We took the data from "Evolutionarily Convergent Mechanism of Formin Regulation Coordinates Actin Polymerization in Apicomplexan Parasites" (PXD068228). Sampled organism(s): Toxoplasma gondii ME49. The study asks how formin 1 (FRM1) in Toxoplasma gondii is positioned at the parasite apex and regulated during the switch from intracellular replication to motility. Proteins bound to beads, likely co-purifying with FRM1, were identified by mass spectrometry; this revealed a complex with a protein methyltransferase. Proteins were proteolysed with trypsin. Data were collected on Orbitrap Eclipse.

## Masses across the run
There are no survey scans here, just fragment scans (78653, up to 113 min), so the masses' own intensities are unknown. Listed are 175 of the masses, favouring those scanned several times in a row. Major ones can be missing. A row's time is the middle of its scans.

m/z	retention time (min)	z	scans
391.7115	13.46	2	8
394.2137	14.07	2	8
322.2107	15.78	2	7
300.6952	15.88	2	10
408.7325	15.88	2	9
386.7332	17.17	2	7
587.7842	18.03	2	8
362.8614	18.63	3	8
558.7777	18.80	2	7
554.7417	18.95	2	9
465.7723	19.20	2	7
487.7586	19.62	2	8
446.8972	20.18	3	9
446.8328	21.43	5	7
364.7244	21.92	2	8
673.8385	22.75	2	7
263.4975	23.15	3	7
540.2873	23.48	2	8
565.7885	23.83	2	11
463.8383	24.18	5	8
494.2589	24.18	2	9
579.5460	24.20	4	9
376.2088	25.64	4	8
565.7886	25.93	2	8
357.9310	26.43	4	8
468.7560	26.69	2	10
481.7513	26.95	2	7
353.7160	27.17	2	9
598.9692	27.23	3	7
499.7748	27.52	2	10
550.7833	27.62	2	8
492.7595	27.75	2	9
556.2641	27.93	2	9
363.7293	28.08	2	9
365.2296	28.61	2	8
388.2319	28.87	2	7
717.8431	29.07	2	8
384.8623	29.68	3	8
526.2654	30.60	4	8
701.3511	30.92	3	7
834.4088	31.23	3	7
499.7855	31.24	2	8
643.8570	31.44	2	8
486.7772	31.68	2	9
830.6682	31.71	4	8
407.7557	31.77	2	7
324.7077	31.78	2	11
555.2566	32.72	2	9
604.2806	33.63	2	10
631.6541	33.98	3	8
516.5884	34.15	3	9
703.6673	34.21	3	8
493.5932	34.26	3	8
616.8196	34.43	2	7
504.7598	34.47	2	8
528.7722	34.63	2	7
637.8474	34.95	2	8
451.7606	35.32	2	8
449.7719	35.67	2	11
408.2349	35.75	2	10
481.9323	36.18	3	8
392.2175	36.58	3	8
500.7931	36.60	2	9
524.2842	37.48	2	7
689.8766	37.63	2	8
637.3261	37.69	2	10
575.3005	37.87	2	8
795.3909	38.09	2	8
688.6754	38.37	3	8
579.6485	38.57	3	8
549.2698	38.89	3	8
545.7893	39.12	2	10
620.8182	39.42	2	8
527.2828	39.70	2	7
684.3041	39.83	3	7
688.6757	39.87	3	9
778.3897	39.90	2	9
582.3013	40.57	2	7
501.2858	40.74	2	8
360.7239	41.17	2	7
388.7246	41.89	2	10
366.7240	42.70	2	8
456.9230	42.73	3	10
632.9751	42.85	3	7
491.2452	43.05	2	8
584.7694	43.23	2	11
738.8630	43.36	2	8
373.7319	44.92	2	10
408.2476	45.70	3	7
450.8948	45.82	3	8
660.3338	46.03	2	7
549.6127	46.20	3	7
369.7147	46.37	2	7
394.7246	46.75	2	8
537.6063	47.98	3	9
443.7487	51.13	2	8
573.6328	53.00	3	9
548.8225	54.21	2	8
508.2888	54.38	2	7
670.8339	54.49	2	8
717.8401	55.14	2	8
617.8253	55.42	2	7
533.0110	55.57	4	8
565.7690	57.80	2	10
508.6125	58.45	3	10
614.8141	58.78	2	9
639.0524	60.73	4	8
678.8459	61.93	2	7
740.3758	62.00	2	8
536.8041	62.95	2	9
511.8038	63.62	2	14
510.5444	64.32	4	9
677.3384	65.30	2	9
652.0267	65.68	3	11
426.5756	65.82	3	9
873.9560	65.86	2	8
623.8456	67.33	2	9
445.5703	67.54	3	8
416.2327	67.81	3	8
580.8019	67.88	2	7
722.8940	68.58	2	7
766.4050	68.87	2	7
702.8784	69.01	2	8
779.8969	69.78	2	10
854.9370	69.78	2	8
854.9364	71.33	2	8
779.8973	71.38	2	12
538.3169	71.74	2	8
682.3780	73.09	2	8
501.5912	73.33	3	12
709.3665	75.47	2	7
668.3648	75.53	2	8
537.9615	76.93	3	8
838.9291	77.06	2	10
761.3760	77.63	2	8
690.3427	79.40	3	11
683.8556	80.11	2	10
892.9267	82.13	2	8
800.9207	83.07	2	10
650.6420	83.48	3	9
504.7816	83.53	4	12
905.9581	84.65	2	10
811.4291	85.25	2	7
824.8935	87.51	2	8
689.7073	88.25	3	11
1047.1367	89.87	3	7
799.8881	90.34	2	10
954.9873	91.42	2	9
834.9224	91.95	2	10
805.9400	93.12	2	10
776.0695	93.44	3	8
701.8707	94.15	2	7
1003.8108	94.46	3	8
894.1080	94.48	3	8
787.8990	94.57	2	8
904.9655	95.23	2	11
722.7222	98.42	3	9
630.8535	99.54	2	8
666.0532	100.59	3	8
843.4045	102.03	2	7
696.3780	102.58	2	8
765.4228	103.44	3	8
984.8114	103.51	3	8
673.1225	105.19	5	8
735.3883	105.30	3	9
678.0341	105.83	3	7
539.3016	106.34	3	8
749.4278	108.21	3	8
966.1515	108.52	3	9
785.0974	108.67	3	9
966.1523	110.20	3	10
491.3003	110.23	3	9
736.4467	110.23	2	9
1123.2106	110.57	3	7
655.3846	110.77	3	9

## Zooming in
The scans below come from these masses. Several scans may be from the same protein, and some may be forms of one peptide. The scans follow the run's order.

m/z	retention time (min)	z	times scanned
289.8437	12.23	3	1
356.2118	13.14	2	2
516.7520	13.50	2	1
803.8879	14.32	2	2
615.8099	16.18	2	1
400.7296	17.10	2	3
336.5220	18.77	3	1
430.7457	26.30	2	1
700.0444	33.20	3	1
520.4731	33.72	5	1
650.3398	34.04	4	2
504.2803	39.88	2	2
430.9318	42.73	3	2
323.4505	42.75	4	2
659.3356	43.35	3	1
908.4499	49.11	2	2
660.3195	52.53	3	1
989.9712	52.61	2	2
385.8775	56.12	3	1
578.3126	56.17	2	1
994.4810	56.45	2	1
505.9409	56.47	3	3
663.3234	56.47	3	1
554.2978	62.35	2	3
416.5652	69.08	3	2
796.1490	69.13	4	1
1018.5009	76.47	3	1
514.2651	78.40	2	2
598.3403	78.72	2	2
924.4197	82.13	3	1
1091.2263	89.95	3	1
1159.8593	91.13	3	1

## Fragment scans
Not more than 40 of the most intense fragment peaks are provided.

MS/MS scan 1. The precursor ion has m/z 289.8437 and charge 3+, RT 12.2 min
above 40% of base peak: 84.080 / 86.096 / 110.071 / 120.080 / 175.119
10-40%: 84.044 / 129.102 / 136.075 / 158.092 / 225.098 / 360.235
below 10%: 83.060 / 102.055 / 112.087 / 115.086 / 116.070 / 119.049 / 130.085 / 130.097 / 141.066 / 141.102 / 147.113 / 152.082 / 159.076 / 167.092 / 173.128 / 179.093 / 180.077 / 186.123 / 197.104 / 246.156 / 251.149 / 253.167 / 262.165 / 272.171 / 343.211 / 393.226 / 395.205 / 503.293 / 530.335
Putative peptide: HSIGIGKR
P(correct): 0.98
Identified fragments:
ion	m/z
Imm-K-NH3	84.08
Imm-L/I	86.10
Imm-H	110.07
Imm-R-NH3	112.09
y1-NH3	158.09
y1	175.12
int GK	186.12
a2	197.10
b2	225.10
y3-NH3	343.21
y3	360.24
b4	395.21

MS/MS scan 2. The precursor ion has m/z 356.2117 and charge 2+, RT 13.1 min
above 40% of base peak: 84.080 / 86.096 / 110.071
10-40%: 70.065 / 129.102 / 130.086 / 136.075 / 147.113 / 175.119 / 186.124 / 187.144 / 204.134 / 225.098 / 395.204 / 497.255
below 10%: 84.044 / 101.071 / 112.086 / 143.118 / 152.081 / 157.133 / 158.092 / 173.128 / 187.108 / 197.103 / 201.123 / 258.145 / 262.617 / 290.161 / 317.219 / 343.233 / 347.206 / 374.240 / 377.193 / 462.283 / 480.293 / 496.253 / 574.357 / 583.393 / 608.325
Compared with scan 1, this peptide measures about 156.10 Da lighter. Shared peaks include that scan's b2 and b4. Moved by the same mass: that scan's y3 to 204.13 (y2 here).
Putative peptide: HSIGIGK
P(correct): 0.99
Identified fragments:
ion	m/z
Imm-K-NH3	84.08
Imm-L/I	86.10
Imm-H	110.07
y1-H2O	129.10
y1-NH3	130.09
y1	147.11
int SI-CO	173.13
y2-H2O	186.12
y2-NH3	187.11
a2	197.10
int SI	201.12
y2	204.13
b2	225.10
int SIG	258.15
y3	317.22
parent-H2O^2	347.21
y4	374.24
b4-H2O	377.19
b4	395.20
y6	574.36

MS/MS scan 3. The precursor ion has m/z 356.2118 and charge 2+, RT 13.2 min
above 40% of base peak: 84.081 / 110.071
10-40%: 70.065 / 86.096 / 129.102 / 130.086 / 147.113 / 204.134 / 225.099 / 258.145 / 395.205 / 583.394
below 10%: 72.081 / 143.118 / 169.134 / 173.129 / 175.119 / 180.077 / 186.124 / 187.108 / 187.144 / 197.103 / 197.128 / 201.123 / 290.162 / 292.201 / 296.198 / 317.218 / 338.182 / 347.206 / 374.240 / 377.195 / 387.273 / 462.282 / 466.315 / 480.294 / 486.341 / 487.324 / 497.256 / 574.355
Same precursor as scan 2 and at about the same time. Recurring here: that scan's b2, b4, y1, y2, y3, y4 and y6.
Putative peptide: HSIGIGK
P(correct): 0.99
Identified fragments:
ion	m/z
Imm-K-NH3	84.08
Imm-L/I	86.10
Imm-H	110.07
y1-H2O	129.10
y1-NH3	130.09
y1	147.11
int SI-CO	173.13
y2-H2O	186.12
y2-NH3	187.11
a2	197.10
int SI	201.12
y2	204.13
b2	225.10
int SIG	258.15
y3	317.22
b3	338.18
parent-H2O^2	347.21
y4	374.24
b4-H2O	377.20
b4	395.21
y5	487.32
y6	574.36

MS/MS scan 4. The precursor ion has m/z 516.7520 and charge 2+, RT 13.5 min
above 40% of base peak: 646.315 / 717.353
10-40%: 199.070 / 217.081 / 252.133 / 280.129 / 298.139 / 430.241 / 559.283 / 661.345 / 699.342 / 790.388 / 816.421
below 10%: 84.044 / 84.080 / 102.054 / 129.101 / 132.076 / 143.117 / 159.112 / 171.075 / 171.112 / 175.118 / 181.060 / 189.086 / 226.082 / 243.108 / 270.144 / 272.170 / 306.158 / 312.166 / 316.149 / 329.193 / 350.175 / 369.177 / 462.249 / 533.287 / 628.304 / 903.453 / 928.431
Putative peptide: ESVASETGPR
P(correct): 0.99
Identified fragments:
ion	m/z
Imm-E-H2O	84.04
a1	102.05
int VA-CO	143.12
int VA	171.11
y1	175.12
a2	189.09
b2-H2O	199.07
b2	217.08
y2	272.17
b3-H2O	298.14
y3-NH3	312.17
b3	316.15
y3	329.19
y7-H2O^2	350.18
b4-H2O	369.18
y4	430.24
y5	559.28
y6-H2O	628.30
y6	646.32
y7-H2O	699.34
y7	717.35
y8	816.42
y9	903.45

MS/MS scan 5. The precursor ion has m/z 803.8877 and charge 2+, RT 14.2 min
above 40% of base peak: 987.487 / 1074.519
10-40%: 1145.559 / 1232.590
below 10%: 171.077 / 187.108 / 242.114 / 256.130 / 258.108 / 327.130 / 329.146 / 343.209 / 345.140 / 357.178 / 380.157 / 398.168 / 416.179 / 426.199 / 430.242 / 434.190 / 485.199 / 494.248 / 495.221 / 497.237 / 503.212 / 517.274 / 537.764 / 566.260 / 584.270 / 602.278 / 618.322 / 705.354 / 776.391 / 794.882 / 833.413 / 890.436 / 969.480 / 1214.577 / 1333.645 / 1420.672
Putative peptide: VSSTSASPGGASTSSPAR
P(correct): 0.99
Identified fragments:
ion	m/z
b2	187.11
int SPG	242.11
b3-H2O	256.13
y3	343.21
b4-H2O	357.18
y4	430.24
y11^2	494.25
y5	517.27
y12^2	537.76
b7-H2O	602.28
y6	618.32
y7	705.35
y8	776.39
parent-H2O^2	794.88
y9	833.41
y10	890.44
y11-H2O	969.48
y11	987.49
y12	1074.52
y13	1145.56
y14-H2O	1214.58
y14	1232.59
y15	1333.65
y16	1420.67

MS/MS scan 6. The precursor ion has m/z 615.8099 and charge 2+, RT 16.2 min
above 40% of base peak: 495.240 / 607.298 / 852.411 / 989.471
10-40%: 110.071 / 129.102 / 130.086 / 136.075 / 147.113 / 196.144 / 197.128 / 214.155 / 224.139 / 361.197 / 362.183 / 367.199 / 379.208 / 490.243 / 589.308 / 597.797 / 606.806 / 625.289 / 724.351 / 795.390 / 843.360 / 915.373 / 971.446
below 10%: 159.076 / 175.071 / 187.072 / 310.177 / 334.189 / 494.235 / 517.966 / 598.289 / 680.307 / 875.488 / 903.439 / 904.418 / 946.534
Putative peptide: QLHGAVEEGYK
P(correct): 0.99
Identified fragments:
ion	m/z
Imm-H	110.07
y1-H2O	129.10
y1-NH3	130.09
Imm-Y	136.08
y1	147.11
int EG-CO	159.08
int EG	187.07
a2	214.16
b2-H2O	224.14
y2	310.18
b3-H2O	361.20
b3-NH3	362.18
y3	367.20
b3	379.21
b5-NH3	490.24
y9^2	495.24
b6-NH3	589.31
parent-H2O^2	606.81
parent-NH3^2	607.30
y5	625.29
y6	724.35
y7	795.39
y8	852.41
b9-H2O	903.44
b9-NH3	904.42
y9	989.47

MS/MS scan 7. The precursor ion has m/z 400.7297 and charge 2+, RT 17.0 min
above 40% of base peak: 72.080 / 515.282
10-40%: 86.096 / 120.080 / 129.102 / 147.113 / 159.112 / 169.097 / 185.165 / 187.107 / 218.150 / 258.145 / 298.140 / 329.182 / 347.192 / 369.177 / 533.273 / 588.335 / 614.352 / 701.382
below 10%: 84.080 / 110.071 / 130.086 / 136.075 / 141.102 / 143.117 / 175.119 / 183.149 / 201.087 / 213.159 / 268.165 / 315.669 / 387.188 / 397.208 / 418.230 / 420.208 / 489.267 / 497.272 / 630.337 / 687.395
Putative peptide: VSVPAEAK
P(correct): 0.99
Identified fragments:
ion	m/z
Imm-V	72.08
Imm-K-NH3	84.08
y1-H2O	129.10
y1-NH3	130.09
y1	147.11
a2	159.11
b2-H2O	169.10
b2	187.11
int AE	201.09
y2	218.15
y5^2	258.15
b3-H2O	268.17
int PAE	298.14
y3-H2O	329.18
y3	347.19
int PAEA	369.18
int VPAE	397.21
y4	418.23
y5-H2O	497.27
y5	515.28
y6	614.35
y7	701.38

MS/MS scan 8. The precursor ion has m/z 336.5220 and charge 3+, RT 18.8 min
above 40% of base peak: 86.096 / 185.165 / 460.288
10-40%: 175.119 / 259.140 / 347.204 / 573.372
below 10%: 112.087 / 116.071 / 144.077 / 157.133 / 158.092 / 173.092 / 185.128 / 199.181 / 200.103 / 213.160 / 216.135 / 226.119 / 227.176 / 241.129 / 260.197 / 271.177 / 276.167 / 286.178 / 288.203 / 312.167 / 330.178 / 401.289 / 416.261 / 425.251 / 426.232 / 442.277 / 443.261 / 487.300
Putative peptide: TSYVPLATR
P(correct): 0.95
Identified fragments:
ion	m/z
Imm-L/I	86.10
Imm-R-NH3	112.09
int LA-CO	157.13
y1-NH3	158.09
int AT	173.09
y1	175.12
int LA	185.13
y2-NH3	259.14
y2	276.17
int LAT	286.18
y3-NH3	330.18
y3	347.20
y4-H2O	442.28
y4-NH3	443.26
y4	460.29

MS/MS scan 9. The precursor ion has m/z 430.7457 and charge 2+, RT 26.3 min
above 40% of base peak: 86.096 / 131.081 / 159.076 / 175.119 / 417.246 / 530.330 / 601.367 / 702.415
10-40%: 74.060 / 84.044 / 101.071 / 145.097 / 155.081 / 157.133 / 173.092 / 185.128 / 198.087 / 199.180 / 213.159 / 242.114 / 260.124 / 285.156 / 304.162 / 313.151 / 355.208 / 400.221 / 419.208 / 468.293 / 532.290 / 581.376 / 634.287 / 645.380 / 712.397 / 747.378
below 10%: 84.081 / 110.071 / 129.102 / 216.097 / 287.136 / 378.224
Putative peptide: SATAILER
P(correct): 0.99
Identified fragments:
ion	m/z
Imm-T	74.06
Imm-E-H2O	84.04
Imm-L/I	86.10
a2	131.08
int AT-CO	145.10
int AT-H2O	155.08
int AI-CO	157.13
b2	159.08
int AT	173.09
y1	175.12
int AI	185.13
b3-H2O	242.11
b3	260.12
y2-NH3	287.14
y2	304.16
b4-H2O	313.15
y7-H2O^2	378.22
y3-NH3	400.22
y3	417.25
y4	530.33
y5	601.37
y6	702.42

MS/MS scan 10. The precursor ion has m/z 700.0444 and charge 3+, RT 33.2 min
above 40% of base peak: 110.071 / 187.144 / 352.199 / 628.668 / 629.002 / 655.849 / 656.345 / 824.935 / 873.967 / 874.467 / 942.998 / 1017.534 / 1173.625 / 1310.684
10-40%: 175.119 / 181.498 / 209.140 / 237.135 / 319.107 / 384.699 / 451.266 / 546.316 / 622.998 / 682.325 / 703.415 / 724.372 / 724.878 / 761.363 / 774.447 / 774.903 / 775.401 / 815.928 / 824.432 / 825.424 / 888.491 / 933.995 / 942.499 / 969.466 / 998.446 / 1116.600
Putative peptide: TLHVVTHHGVENATQSVLR
P(correct): 0.99
Identified fragments:
ion	m/z
Imm-H	110.07
y1	175.12
a2	187.14
int HV-CO	209.14
int HV	237.14
b3	352.20
b4	451.27
y17^3	628.67
y17^3+i	629.00
y12^2	655.85
y12^2+i	656.35
y6	703.42
y13^2	724.37
y13^2+i	724.88
y7	774.45
y14^2	774.90
y15-NH3^2	815.93
y15^2	824.43
y15^2+i	824.94
y16^2	873.97
y16^2+i	874.47
y8	888.49
y17^2	942.50
y9	1017.53
y10	1116.60
y11	1173.63
y12	1310.68

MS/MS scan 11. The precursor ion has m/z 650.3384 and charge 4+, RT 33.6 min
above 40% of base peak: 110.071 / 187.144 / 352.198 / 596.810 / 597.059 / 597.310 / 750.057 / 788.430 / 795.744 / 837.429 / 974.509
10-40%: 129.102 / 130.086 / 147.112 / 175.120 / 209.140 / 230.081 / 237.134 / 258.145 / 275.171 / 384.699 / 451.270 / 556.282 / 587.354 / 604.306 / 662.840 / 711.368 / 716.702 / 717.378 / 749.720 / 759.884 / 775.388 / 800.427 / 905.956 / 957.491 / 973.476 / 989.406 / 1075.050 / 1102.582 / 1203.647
Compared with scan 10, the neutral mass is about 500.21 Da heavier. Shared peaks include scan 10's b3 and b4. Shifted by that mass: scan 10's y6 to 1203.65 (y10 here).
Putative peptide: TLHVVTHHGVENATQSVLRDEQK
P(correct): 0.99
Identified fragments:
ion	m/z
Imm-H	110.07
y1-H2O	129.10
y1-NH3	130.09
y1	147.11
a2	187.14
int HV-CO	209.14
int HV	237.13
y2-NH3	258.15
y2	275.17
b3	352.20
b4	451.27
b11-H2O^2	596.81
b11-H2O^2+i	597.31
b17^3	604.31
b12^2	662.84
y19^3	716.70
y20^3	749.72
y20^3+i	750.06
b21^3	775.39
b7	788.43
y15^2	837.43
b17^2	905.96
y8-NH3	957.49
y8	974.51
y9	1102.58
y10	1203.65

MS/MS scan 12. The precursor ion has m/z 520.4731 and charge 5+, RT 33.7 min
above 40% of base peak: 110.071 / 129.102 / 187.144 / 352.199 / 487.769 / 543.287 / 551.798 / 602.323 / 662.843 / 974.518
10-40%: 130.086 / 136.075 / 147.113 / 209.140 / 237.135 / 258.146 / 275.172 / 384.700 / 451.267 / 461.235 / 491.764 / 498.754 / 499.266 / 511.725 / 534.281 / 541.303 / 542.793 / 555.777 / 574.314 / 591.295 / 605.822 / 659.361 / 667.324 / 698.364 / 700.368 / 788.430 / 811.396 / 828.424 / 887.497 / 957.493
Same neutral mass as scan 11, at another charge and at about the same time. The peaks in common include that scan's b3, b4, b12^2, y1 and y2.
Putative peptide: TLHVVTHHGVENATQSVLRDEQK
P(correct): 0.99
Identified fragments:
ion	m/z
Imm-H	110.07
y1-H2O	129.10
y1-NH3	130.09
y1	147.11
a2	187.14
int HV-CO	209.14
int HV	237.14
y2-NH3	258.15
y2	275.17
b3	352.20
b4	451.27
y8^2	487.77
b9^2	491.76
b10^2	541.30
y9-H2O^2	542.79
y9-NH3^2	543.29
y9^2	551.80
y10^2	602.32
b11^2	605.82
b12^2	662.84
b13^2	698.36
y15-H2O^2	828.42
y7	887.50

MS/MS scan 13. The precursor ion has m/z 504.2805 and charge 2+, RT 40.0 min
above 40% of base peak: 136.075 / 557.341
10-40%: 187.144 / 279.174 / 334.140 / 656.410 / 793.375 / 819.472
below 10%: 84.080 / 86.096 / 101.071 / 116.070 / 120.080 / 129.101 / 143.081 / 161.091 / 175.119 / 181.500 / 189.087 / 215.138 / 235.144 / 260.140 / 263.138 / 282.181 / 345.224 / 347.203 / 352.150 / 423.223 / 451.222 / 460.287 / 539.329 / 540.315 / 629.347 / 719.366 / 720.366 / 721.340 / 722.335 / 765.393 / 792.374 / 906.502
The same neutral mass as scan 8, in a different charge state, but 21 min later. The peaks in common include scan 8's y1, y3 and y4.
Putative peptide: TSYVPLATR
P(correct): 0.99
Identified fragments:
ion	m/z
Imm-L/I	86.10
Imm-Y	136.08
a2	161.09
y1	175.12
b2	189.09
int YV-CO	235.14
int YV	263.14
y5^2	279.17
int PLA	282.18
b3-H2O	334.14
y3	347.20
b3	352.15
a4	423.22
b4	451.22
y4	460.29
y5-H2O	539.33
y5-NH3	540.32
y5	557.34
y6	656.41
y7	819.47
y8	906.50

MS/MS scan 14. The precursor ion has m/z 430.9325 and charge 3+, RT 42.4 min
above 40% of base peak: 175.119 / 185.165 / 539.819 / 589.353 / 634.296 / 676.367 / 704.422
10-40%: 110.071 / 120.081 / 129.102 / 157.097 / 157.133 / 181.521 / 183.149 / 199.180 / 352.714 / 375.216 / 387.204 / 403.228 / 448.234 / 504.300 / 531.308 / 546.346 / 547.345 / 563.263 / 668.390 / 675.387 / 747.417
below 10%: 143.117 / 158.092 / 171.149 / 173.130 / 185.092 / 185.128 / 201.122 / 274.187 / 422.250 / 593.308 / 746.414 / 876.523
Putative peptide: LVAFRPPVHVR
P(correct): 0.99
Identified fragments:
ion	m/z
Imm-H	110.07
Imm-F	120.08
y1-NH3	158.09
y1	175.12
a2	185.17
y2	274.19
y6^2	352.71
int AFR	375.22
y7-NH3^2	422.25
y8^2	504.30
y9-NH3^2	531.31
y9^2	539.82
y10^2	589.35
y6	704.42

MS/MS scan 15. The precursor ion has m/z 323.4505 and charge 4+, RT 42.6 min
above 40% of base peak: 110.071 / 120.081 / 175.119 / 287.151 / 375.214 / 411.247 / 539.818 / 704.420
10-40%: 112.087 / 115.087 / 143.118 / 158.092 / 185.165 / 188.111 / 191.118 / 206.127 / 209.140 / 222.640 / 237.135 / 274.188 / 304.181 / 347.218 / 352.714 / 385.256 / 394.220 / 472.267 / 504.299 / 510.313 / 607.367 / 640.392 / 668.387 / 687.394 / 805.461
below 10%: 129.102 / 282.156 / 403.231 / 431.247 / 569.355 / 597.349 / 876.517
The same neutral mass as scan 14, at another charge and at about the same time. The peaks in common include scan 14's y1, y2, y6, y6^2, y8^2 and y9^2.
Putative peptide: LVAFRPPVHVR
P(correct): 0.99
Identified fragments:
ion	m/z
Imm-H	110.07
Imm-R-NH3	112.09
Imm-F	120.08
y1-NH3	158.09
y1	175.12
a2	185.17
y3^2	206.13
int VH-CO	209.14
int VH	237.14
y2	274.19
y6^2	352.71
int AFR	375.21
y3-NH3	394.22
y3	411.25
int AFRP	472.27
y8^2	504.30
y4	510.31
y9^2	539.82
b5-H2O	569.36
y5	607.37
y6-NH3	687.39
y6	704.42

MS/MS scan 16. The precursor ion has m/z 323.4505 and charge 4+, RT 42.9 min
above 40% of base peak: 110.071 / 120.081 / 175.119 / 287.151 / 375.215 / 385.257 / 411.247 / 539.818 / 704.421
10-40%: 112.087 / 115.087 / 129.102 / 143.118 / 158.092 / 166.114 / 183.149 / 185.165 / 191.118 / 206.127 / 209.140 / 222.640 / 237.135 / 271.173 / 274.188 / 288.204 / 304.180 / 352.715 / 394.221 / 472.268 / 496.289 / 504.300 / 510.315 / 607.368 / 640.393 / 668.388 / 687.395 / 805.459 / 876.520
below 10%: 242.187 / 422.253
The same precursor as scan 15 and at about the same time. The peaks in common include scan 15's y3, y3^2, y4, y5, y6, y6^2, y8^2 and y9^2.
Putative peptide: LVAFRPPVHVR
P(correct): 0.99
Identified fragments:
ion	m/z
Imm-H	110.07
Imm-R-NH3	112.09
Imm-F	120.08
y1-NH3	158.09
y1	175.12
a2	185.17
y3^2	206.13
int VH-CO	209.14
int VH	237.14
y2	274.19
y6^2	352.72
int AFR	375.22
y3-NH3	394.22
y3	411.25
y7-NH3^2	422.25
int AFRP	472.27
y8^2	504.30
y4	510.32
y9^2	539.82
y5	607.37
y6-NH3	687.40
y6	704.42

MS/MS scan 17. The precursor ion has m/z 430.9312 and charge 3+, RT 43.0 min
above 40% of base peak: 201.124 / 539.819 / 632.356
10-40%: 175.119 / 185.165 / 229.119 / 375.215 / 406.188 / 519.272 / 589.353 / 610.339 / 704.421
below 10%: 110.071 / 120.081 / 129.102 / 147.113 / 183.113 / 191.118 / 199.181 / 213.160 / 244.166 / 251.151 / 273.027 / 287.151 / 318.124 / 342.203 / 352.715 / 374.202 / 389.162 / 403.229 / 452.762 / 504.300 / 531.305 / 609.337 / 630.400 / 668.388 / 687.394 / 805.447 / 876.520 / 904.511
Same neutral mass as scan 15, in a different charge state and at about the same time. Recurring here: scan 15's y1, y6, y6^2, y8^2 and y9^2.
Putative peptide: LVAFRPPVHVR
P(correct): 0.99
Identified fragments:
ion	m/z
Imm-H	110.07
Imm-F	120.08
y1	175.12
a2	185.17
b2	213.16
y6^2	352.72
int AFR	375.22
y8^2	504.30
y9-NH3^2	531.31
y9^2	539.82
y10^2	589.35
y6-NH3	687.39
y6	704.42

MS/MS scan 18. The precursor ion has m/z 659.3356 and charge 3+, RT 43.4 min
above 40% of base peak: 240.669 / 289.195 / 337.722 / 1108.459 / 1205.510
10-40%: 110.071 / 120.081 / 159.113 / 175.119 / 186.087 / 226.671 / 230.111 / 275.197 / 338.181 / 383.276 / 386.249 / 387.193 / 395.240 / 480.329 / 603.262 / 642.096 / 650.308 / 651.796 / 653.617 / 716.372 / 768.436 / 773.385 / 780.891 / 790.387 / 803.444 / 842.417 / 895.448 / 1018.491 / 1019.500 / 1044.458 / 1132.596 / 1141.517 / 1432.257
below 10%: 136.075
Putative peptide: IRLPPPPPPEM[+15.9949]SESEGAR
P(correct): 0.90
Identified fragments:
ion	m/z
y1	175.12
b4^2	240.67
b5^2	289.20
b6^2	337.72
b3	383.28
b7^2	386.25
b4	480.33
y11^2	603.26
y10-CH4SO	1044.46
y10	1108.46
y11-CH4SO	1141.52
y11	1205.51

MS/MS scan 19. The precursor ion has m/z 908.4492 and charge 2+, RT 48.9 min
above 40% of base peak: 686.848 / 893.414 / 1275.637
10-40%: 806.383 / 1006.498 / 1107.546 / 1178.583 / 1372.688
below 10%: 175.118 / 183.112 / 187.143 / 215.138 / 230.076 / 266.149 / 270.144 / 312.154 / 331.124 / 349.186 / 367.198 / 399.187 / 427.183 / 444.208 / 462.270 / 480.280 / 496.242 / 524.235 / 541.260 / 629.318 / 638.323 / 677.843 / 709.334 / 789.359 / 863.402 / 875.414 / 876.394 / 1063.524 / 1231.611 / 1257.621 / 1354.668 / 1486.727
Putative peptide: LTDNPPATISPSC[+57.0215]TSVR
P(correct): 0.99
Identified fragments:
ion	m/z
y1	175.12
a2	187.14
b2	215.14
int DN	230.08
int PPA	266.15
int PAT	270.14
b3-H2O	312.15
int TDN	331.12
int PPAT	367.20
b4-NH3	427.18
b4	444.21
y4	462.27
int PPATI	480.28
b5-NH3	524.24
b5	541.26
y12-H2O^2	629.32
y13-H2O^2	677.84
y13^2	686.85
y6	709.33
y7-NH3	789.36
y7	806.38
y8-NH3	876.39
y8	893.41
y9	1006.50
y10	1107.55
y11	1178.58
y12-H2O	1257.62
y12	1275.64
y13-H2O	1354.67
y13	1372.69
y14	1486.73

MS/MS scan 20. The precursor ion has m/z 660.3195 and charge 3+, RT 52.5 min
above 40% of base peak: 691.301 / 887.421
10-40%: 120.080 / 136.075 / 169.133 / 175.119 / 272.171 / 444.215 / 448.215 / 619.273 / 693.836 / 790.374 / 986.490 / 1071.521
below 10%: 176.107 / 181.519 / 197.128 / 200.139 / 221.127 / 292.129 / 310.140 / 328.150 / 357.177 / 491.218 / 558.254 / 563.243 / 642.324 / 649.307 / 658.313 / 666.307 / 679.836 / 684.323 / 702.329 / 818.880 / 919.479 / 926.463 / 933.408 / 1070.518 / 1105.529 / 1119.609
Putative peptide: TTTAPTEYQVPVGADASDR
P(correct): 0.90
Identified fragments:
ion	m/z
Imm-Y	136.08
int VP-CO	169.13
y1	175.12
int VP	197.13
int YQ	292.13
int PTE-H2O	310.14
int PTE	328.15
b4-H2O	357.18
y9^2	444.22
y4	448.22
y5	563.24
int PTEYQ	619.27
b7-H2O	684.32
y7	691.30
b7	702.33
y8	790.37
y9	887.42
y10	986.49

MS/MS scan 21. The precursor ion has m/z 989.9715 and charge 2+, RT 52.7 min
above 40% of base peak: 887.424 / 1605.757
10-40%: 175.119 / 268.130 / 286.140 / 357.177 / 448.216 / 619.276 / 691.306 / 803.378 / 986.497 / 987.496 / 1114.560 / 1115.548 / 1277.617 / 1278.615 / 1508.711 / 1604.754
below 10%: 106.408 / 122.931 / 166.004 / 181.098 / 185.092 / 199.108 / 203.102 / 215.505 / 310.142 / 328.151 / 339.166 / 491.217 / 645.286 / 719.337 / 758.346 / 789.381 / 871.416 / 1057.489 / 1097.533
The same neutral mass as scan 20, at another charge and at about the same time. Recurring here: scan 20's y1, y4, y7, y9 and y10.
Putative peptide: TTTAPTEYQVPVGADASDR
P(correct): 0.99
Identified fragments:
ion	m/z
y1	175.12
int PT-H2O	181.10
b2-H2O	185.09
int PT	199.11
b2	203.10
b3-H2O	286.14
int PTE-H2O	310.14
int PTE	328.15
b4-H2O	357.18
y4	448.22
int PTEY	491.22
int PTEYQ	619.28
y7	691.31
y9	887.42
y10	986.50
y11-NH3	1097.53
y11	1114.56
y12	1277.62
y15	1604.75

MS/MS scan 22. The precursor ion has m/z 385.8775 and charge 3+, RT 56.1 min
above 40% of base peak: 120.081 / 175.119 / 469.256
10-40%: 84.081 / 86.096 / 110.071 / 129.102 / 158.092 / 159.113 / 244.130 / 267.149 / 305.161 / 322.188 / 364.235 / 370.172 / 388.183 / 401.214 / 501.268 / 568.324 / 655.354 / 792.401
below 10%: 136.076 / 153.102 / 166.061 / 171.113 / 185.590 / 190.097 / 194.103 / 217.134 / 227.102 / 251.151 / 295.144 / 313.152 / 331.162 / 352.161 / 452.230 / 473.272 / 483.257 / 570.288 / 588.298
Putative peptide: KDGSISVFFR
P(correct): 0.99
Identified fragments:
ion	m/z
Imm-K-NH3	84.08
Imm-L/I	86.10
Imm-F	120.08
y1-NH3	158.09
y1	175.12
b4-H2O^2	185.59
b2-NH3	227.10
b2	244.13
int FF-CO	267.15
int FF	295.14
y2-NH3	305.16
y2	322.19
b4-H2O	370.17
b4	388.18
y3-NH3	452.23
y3	469.26
a5	473.27
b5-H2O	483.26
b5	501.27
y4	568.32
b6-H2O	570.29
b6	588.30
y5	655.35

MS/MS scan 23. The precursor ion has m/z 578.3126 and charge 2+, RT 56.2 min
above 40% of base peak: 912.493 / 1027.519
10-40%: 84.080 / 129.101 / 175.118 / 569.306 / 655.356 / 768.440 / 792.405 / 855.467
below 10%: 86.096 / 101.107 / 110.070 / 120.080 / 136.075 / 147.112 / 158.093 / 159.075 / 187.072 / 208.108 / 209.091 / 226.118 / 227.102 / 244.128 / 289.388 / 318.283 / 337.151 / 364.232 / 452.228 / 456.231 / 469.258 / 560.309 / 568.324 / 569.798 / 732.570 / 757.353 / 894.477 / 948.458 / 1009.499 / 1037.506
The same neutral mass as scan 22, in a different charge state and at about the same time. Shared peaks include that scan's b2, y1, y3, y4 and y5.
Putative peptide: KDGSISVFFR
P(correct): 0.99
Identified fragments:
ion	m/z
Imm-K-NH3	84.08
Imm-L/I	86.10
a1	101.11
Imm-F	120.08
y1-NH3	158.09
y1	175.12
b2-H2O	226.12
b2-NH3	227.10
b2	244.13
y3-NH3	452.23
y3	469.26
y4	568.32
parent-H2O^2	569.31
parent-NH3^2	569.80
y5	655.36
y6	768.44
y7	855.47
y8-H2O	894.48
y8	912.49
y9	1027.52

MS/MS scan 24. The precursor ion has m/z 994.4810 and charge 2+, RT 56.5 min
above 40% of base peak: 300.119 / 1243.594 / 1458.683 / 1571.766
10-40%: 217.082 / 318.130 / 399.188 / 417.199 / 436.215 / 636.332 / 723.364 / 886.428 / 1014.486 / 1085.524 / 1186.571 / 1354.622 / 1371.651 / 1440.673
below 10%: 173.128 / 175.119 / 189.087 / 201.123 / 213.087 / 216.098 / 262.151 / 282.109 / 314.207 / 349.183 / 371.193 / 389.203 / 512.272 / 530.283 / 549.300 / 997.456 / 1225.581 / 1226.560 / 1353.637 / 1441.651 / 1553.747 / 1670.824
Putative peptide: SETVLSQGTAQYSSLSSSR
P(correct): 0.99
Identified fragments:
ion	m/z
int TV-CO	173.13
y1	175.12
a2	189.09
int TV	201.12
int SQ	216.10
b2	217.08
y2	262.15
b3-H2O	300.12
int TVL	314.21
b3	318.13
y3	349.18
a4	389.20
b4-H2O	399.19
b4	417.20
y4	436.22
b5-H2O	512.27
b5	530.28
y5	549.30
y6	636.33
y7	723.36
y8	886.43
y9-NH3	997.46
y9	1014.49
y10	1085.52
y11	1186.57
y12-H2O	1225.58
y12-NH3	1226.56
y12	1243.59
y13-H2O	1353.64
y13-NH3	1354.62
y13	1371.65
y14-H2O	1440.67
y14-NH3	1441.65
y14	1458.68
y15-H2O	1553.75
y15	1571.77
y16	1670.82

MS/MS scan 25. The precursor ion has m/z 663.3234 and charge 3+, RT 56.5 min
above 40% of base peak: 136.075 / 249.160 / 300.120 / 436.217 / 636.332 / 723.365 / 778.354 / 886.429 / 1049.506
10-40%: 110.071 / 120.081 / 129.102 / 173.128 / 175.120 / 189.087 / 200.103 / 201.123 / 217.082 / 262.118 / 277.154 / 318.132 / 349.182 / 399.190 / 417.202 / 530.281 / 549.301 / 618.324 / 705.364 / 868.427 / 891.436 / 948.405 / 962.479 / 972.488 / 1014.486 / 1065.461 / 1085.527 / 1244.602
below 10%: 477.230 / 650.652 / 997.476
The same neutral mass as scan 24, at another charge and at about the same time. Recurring here: scan 24's y3, y4, y5, y6, y7, y8, y9 and y10.
Putative peptide: SETVLSQGTAQYSSLSSSR
P(correct): 0.99
Identified fragments:
ion	m/z
Imm-Y	136.08
int TV-CO	173.13
y1	175.12
a2	189.09
int AQ	200.10
int TV	201.12
b2	217.08
b3-H2O	300.12
b3	318.13
y3	349.18
b4-H2O	399.19
b4	417.20
y4	436.22
b5	530.28
y5	549.30
y6-H2O	618.32
y6	636.33
y7-H2O	705.36
y7	723.37
y8-H2O	868.43
y8	886.43
y9	1014.49
y10	1085.53
Likely interfering peptide: YISALC[+57.0215]GSLGER, 2+, precursor 663.33. Ions: b2 277.15, y7 778.35, y8 891.44, y9 962.48, y10 1049.51

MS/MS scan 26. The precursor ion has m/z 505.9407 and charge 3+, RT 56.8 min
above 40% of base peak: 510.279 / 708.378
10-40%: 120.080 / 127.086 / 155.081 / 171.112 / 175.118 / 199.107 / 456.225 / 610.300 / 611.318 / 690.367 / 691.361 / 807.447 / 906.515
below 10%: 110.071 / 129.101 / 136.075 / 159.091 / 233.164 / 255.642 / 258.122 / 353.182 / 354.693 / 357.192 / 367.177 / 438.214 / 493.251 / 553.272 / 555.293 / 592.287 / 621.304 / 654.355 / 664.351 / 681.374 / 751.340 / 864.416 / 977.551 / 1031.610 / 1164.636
Putative peptide: GPPTWAVVPTPTHR
P(correct): 0.99
Identified fragments:
ion	m/z
Imm-H	110.07
a2	127.09
b2	155.08
Imm-W	159.09
int AV	171.11
y1	175.12
int PT	199.11
y4^2	255.64
int WA	258.12
b4	353.18
y6^2	354.69
int WAV	357.19
int PTWA	456.23
y4-NH3	493.25
y4	510.28
int PTWAV	555.29
b6-H2O	592.29
b6	610.30
y12^2	681.37
y6-H2O	690.37
b7-H2O	691.36
y6	708.38
y7	807.45
y8	906.52
y9	977.55

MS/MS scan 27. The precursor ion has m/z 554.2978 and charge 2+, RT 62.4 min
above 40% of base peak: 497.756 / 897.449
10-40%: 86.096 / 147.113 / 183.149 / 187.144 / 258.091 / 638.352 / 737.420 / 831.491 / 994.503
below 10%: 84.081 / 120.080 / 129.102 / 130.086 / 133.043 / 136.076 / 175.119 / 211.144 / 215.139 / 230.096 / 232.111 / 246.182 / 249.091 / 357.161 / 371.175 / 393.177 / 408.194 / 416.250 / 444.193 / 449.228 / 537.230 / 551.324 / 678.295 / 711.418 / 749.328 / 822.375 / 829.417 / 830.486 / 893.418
Putative peptide: LPC[+57.0215]VSSFAVK
P(correct): 0.99
Identified fragments:
ion	m/z
Imm-K-NH3	84.08
Imm-L/I	86.10
Imm-F	120.08
y1-H2O	129.10
y1-NH3	130.09
Imm-C(cam)	133.04
y1	147.11
a2	183.15
b2	211.14
int PC[+57.0215]-CO	230.10
y2	246.18
int PC[+57.0215]	258.09
int PC[+57.0215]V	357.16
b3	371.18
int SSFA	393.18
int PC[+57.0215]VS	444.19
y8^2	449.23
y9^2	497.76
y5	551.32
y6	638.35
int PC[+57.0215]VSSF	678.30
y7	737.42
y8	897.45
y9	994.50

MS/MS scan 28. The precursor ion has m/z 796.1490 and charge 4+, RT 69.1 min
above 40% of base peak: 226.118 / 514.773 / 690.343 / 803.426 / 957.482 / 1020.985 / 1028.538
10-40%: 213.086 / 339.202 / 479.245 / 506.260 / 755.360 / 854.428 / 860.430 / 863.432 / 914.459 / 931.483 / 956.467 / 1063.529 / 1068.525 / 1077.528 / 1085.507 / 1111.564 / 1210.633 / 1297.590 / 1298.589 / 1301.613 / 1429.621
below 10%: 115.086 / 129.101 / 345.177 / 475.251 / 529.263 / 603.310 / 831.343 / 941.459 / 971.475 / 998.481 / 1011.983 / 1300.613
Putative peptide: KSEPSPEVSGLVKEEEEGELPQISQEQAK
P(correct): 0.99
Identified fragments:
ion	m/z
y1-H2O	129.10
int PQ	226.12
int LPQ	339.20
b3	345.18
y4	475.25
y9-NH3^2	506.26
y9^2	514.77
b5	529.26
y5	603.31
y6	690.34
b7	755.36
y7	803.43
b8	854.43
b24^3	860.43
b16^2	863.43
y8-NH3	914.46
y8	931.48
b9	941.46
b18^2	956.47
b10	998.48
b19-H2O^2	1011.98
b19^2	1020.99
y9	1028.54
b20-H2O^2	1068.53
b20^2	1077.53
b11	1111.56
b12	1210.63
Likely interfering peptide: AGRPLC[+57.0215]ESVDPDMPPLSC[+57.0215]EVR, 3+, precursor 795.71. Ions: y8 957.48, b10 1085.51, b12 1297.59, y11 1300.61

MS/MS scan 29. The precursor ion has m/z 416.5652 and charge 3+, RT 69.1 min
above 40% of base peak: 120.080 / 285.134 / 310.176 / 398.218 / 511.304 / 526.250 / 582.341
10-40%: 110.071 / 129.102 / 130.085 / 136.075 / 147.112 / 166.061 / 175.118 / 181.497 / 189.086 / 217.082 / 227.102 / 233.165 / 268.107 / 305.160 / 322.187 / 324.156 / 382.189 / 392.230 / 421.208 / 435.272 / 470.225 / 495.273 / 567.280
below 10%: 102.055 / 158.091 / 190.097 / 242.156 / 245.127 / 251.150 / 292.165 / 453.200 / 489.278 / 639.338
Putative peptide: DKPEPVFLFR
P(correct): 0.99
Identified fragments:
ion	m/z
Imm-E	102.06
Imm-F	120.08
y1-NH3	158.09
y1	175.12
b2-NH3	227.10
y2-NH3	305.16
y2	322.19
b3-NH3	324.16
y3	435.27
b4-NH3	453.20
b4	470.23
b5	567.28
y4	582.34
Likely interfering peptide: FHILPLSEYK, 3+, precursor 416.23. Ions: y1 147.11, b2 285.13, y2 310.18, b3 398.22, b4 511.30, y4 526.25, y5 639.34

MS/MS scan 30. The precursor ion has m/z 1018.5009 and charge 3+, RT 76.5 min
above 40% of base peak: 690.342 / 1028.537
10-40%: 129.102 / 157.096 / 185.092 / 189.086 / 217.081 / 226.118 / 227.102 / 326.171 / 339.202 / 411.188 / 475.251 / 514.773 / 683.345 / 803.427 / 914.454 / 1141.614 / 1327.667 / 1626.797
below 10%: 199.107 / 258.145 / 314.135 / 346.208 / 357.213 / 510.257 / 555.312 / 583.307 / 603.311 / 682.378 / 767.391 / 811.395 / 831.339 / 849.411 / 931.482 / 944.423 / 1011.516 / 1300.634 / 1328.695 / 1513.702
Against scan 28, the neutral mass is about 128.09 Da lighter. Recurring here: scan 28's y4, y5, y6, y7, y8, y9 and y9^2.
Putative peptide: SEPSPEVSGLVKEEEEGELPQISQEQAK
P(correct): 0.90
Identified fragments:
ion	m/z
y1-H2O	129.10
int PS-CO	157.10
int PS	185.09
a2	189.09
int EP-CO	199.11
b2	217.08
int PQ	226.12
int EP	227.10
int KE	258.15
b3	314.14
int PEV	326.17
int LPQ	339.20
y3	346.21
int VKE	357.21
int EPSP	411.19
y4	475.25
int PSPEV	510.26
y9^2	514.77
int PEVSGL	583.31
y5	603.31
y6	690.34
y7	803.43
y8-NH3	914.45
y8	931.48
y9-NH3	1011.52
y9	1028.54
y10	1141.61

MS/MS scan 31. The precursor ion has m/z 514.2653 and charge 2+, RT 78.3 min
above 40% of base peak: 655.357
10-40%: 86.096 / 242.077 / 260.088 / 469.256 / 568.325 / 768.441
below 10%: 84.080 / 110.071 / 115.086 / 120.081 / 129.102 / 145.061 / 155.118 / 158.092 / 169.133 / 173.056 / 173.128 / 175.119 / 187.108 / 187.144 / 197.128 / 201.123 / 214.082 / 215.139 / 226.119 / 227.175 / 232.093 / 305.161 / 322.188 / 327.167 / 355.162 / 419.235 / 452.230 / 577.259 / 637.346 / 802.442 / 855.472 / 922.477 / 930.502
Relative to scan 23, the neutral mass is about 128.09 Da lighter. Shared peaks include scan 23's y1, y3, y4, y5, y6 and y7.
Putative peptide: DGSISVFFR
P(correct): 0.99
Identified fragments:
ion	m/z
Imm-L/I	86.10
Imm-F	120.08
a2	145.06
y1-NH3	158.09
b2	173.06
int SI-CO	173.13
y1	175.12
int SV	187.11
int SI	201.12
a3	232.09
b3-H2O	242.08
b3	260.09
y2-NH3	305.16
y2	322.19
b4-H2O	355.16
y7-H2O^2	419.24
y3-NH3	452.23
y3	469.26
y4	568.33
y5-H2O	637.35
y5	655.36
y6	768.44
y7	855.47

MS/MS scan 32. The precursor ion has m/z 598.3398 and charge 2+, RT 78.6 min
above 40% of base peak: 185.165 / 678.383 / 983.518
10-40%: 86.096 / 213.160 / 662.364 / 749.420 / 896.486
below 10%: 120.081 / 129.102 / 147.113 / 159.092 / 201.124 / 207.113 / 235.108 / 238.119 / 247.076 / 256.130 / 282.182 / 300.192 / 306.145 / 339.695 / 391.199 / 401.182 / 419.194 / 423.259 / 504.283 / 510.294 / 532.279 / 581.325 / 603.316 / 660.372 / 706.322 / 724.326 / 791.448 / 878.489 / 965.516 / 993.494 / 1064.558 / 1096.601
Putative peptide: VISFAPASYLK
P(correct): 0.99
Identified fragments:
ion	m/z
Imm-L/I	86.10
Imm-F	120.08
y1-H2O	129.10
y1	147.11
a2	185.17
int IS	201.12
int SF-CO	207.11
b2	213.16
int SF	235.11
int PAS-H2O	238.12
int PAS	256.13
b3-H2O	282.18
b3	300.19
int SFA	306.15
y6^2	339.70
int PASY	419.19
y3	423.26
y4	510.29
int PASYL	532.28
y5	581.33
y6-H2O	660.37
y6	678.38
y7	749.42
y8-H2O	878.49
y8	896.49
y9-H2O	965.52
y9	983.52
y10	1096.60

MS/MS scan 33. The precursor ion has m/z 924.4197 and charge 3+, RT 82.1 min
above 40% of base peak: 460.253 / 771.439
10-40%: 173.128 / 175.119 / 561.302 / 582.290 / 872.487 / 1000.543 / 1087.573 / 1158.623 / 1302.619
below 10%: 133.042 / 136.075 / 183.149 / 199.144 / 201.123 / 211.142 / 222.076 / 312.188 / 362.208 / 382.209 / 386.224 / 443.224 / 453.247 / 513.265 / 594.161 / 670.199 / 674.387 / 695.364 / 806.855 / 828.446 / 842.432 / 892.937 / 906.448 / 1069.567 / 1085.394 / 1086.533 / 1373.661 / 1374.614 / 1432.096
Putative peptide: SIAGAAELFC[+57.0215]C[+57.0215]SDAC[+57.0215]ASQTPITPSTR
P(correct): 0.90
Identified fragments:
ion	m/z
Imm-C(cam)	133.04
a2	173.13
y1	175.12
b2	201.12
b5-H2O	382.21
y7^2	386.22
y4-NH3	443.22
b6-H2O	453.25
y4	460.25
y5	561.30
b7-H2O	582.29
y6	674.39
b8-H2O	695.36
y7	771.44
b9-H2O	842.43
y8	872.49
y9	1000.54
y10-H2O	1069.57
y10	1087.57
y11	1158.62

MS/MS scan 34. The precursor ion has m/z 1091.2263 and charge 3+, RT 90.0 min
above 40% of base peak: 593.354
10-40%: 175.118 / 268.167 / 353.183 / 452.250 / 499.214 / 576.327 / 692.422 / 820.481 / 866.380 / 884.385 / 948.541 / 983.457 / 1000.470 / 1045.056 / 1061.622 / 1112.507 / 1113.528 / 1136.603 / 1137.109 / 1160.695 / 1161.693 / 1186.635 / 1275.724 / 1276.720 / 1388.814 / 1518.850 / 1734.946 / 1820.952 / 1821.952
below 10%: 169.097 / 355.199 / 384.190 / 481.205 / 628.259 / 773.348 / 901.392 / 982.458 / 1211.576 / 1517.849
Putative peptide: AGTTANEQQVPSPAVSSEELDVLQQVPAHLR
P(correct): 0.90
Identified fragments:
ion	m/z
int PA	169.10
y1	175.12
int PAV	268.17
int PSPA	353.18
int SPAV	355.20
b5-H2O	384.19
int PSPAV	452.25
b6-NH3	499.21
y5-NH3	576.33
y5	593.35
b7-NH3	628.26
y6	692.42
b8	773.35
y7	820.48
b9-NH3	884.39
b9	901.39
y8	948.54
b10-H2O	982.46
b10-NH3	983.46
b10	1000.47
y9	1061.62
y21^2	1136.60
y10	1160.70
y10+i	1161.69
y11	1275.72
y11+i	1276.72
y12	1388.81
y13	1517.85
y16	1820.95
y16+i	1821.95

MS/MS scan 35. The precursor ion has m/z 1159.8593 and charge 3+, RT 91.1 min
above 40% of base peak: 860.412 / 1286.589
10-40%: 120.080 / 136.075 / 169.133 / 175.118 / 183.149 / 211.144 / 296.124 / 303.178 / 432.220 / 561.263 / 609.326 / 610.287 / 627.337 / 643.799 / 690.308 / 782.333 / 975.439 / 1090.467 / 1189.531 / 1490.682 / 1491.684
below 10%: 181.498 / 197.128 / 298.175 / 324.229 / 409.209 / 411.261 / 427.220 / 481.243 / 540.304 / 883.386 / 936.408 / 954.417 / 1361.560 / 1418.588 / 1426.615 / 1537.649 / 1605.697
Putative peptide: ESPLLSPPSAQEGDTAYEDGFPVDDGLEEEQR
P(correct): 0.90
Identified fragments:
ion	m/z
Imm-F	120.08
Imm-Y	136.08
int PV-CO	169.13
y1	175.12
int PL-CO	183.15
int PV	197.13
int PL	211.14
b3-H2O	296.12
int SPL	298.18
y2	303.18
int PLL	324.23
b4-H2O	409.21
int SPLL	411.26
b4	427.22
y3	432.22
int PPSAQ	481.24
b5	540.30
y4	561.26
b6-H2O	609.33
int PPSAQE	610.29
b6	627.34
y11^2	643.80
y5	690.31
y7	860.41
y8	975.44
y9	1090.47
y10	1189.53
y11	1286.59
y13	1490.68
y13+i	1491.68
y14	1605.70

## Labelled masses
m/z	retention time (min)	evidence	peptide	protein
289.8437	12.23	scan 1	HSIGIGKR	Uncharacterized protein (S8G5U5)
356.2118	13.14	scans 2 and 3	HSIGIGK	Uncharacterized protein (S8G5U5)
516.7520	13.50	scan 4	ESVASETGPR	Uncharacterized protein (S8G5U5)
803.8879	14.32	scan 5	VSSTSASPGGASTSSPAR	Uncharacterized protein (S8G5U5)
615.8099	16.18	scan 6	QLHGAVEEGYK	Uncharacterized protein (S8G5U5)
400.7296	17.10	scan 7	VSVPAEAK	Uncharacterized protein (S8G5U5)
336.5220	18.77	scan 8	TSYVPLATR	Uncharacterized protein (S8G5U5)
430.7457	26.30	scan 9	SATAILER	Uncharacterized protein (S8G5U5)
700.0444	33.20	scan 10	TLHVVTHHGVENATQSVLR	Uncharacterized protein (S8G5U5)
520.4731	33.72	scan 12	TLHVVTHHGVENATQSVLRDEQK	Uncharacterized protein (S8G5U5)
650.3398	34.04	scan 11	TLHVVTHHGVENATQSVLRDEQK	Uncharacterized protein (S8G5U5)
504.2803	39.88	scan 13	TSYVPLATR	Uncharacterized protein (S8G5U5)
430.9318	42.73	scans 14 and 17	LVAFRPPVHVR	Uncharacterized protein (S8G5U5)
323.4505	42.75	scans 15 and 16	LVAFRPPVHVR	Uncharacterized protein (S8G5U5)
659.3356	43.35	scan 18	IRLPPPPPPEM[+15.9949]SESEGAR	Uncharacterized protein (S8G5U5)
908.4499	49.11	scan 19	LTDNPPATISPSC[+57.0215]TSVR	Uncharacterized protein (S8G5U5)
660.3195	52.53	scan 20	TTTAPTEYQVPVGADASDR	Uncharacterized protein (S8G5U5)
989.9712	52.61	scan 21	TTTAPTEYQVPVGADASDR	Uncharacterized protein (S8G5U5)
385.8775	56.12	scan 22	KDGSISVFFR	Uncharacterized protein (S8G5U5)
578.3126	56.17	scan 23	KDGSISVFFR	Uncharacterized protein (S8G5U5)
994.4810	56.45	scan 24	SETVLSQGTAQYSSLSSSR	Uncharacterized protein (S8G5U5)
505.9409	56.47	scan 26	GPPTWAVVPTPTHR	Uncharacterized protein (S8G5U5)
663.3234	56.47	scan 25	SETVLSQGTAQYSSLSSSR	Uncharacterized protein (S8G5U5)
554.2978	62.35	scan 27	LPC[+57.0215]VSSFAVK	Uncharacterized protein (S8G5U5)
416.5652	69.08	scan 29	DKPEPVFLFR	Uncharacterized protein (S8G5U5)
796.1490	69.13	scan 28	KSEPSPEVSGLVKEEEEGELPQISQEQAK	Uncharacterized protein (S8G5U5)
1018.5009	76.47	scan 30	SEPSPEVSGLVKEEEEGELPQISQEQAK	Uncharacterized protein (S8G5U5)
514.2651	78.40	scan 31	DGSISVFFR	Uncharacterized protein (S8G5U5)
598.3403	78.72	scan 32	VISFAPASYLK	Uncharacterized protein (S8G5U5)
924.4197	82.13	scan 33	SIAGAAELFC[+57.0215]C[+57.0215]SDAC[+57.0215]ASQTPITPSTR	Uncharacterized protein (S8G5U5)
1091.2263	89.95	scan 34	AGTTANEQQVPSPAVSSEELDVLQQVPAHLR	Uncharacterized protein (S8G5U5)
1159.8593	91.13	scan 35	ESPLLSPPSAQEGDTAYEDGFPVDDGLEEEQR	Uncharacterized protein (S8G5U5)

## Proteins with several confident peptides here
- Scans 1, 2, 3, 4, 5, 6, 7, 8, 9, 10, 11, 12, 13, 14, 15, 16, 17, 18, 19, 20, 21, 22, 23, 24, 25, 26, 27, 28, 29, 30, 31, 32, 33, 34 and 35: 26 peptides of Uncharacterized protein (TGME49_225690, S8G5U5). These scans cover residues 823-830, 841-877, 965-995, 1014-1032, 1063-1091, 1119-1128, 1148-1155, 1186-1195, 1210-1220, 1276-1284, 1287-1309, 1315-1324, 1392-1417, 1458-1468, 1525-1541, 1549-1567, 1589-1598, 1602-1633, 1741-1758 and 1771-1784 of its 1816 residues.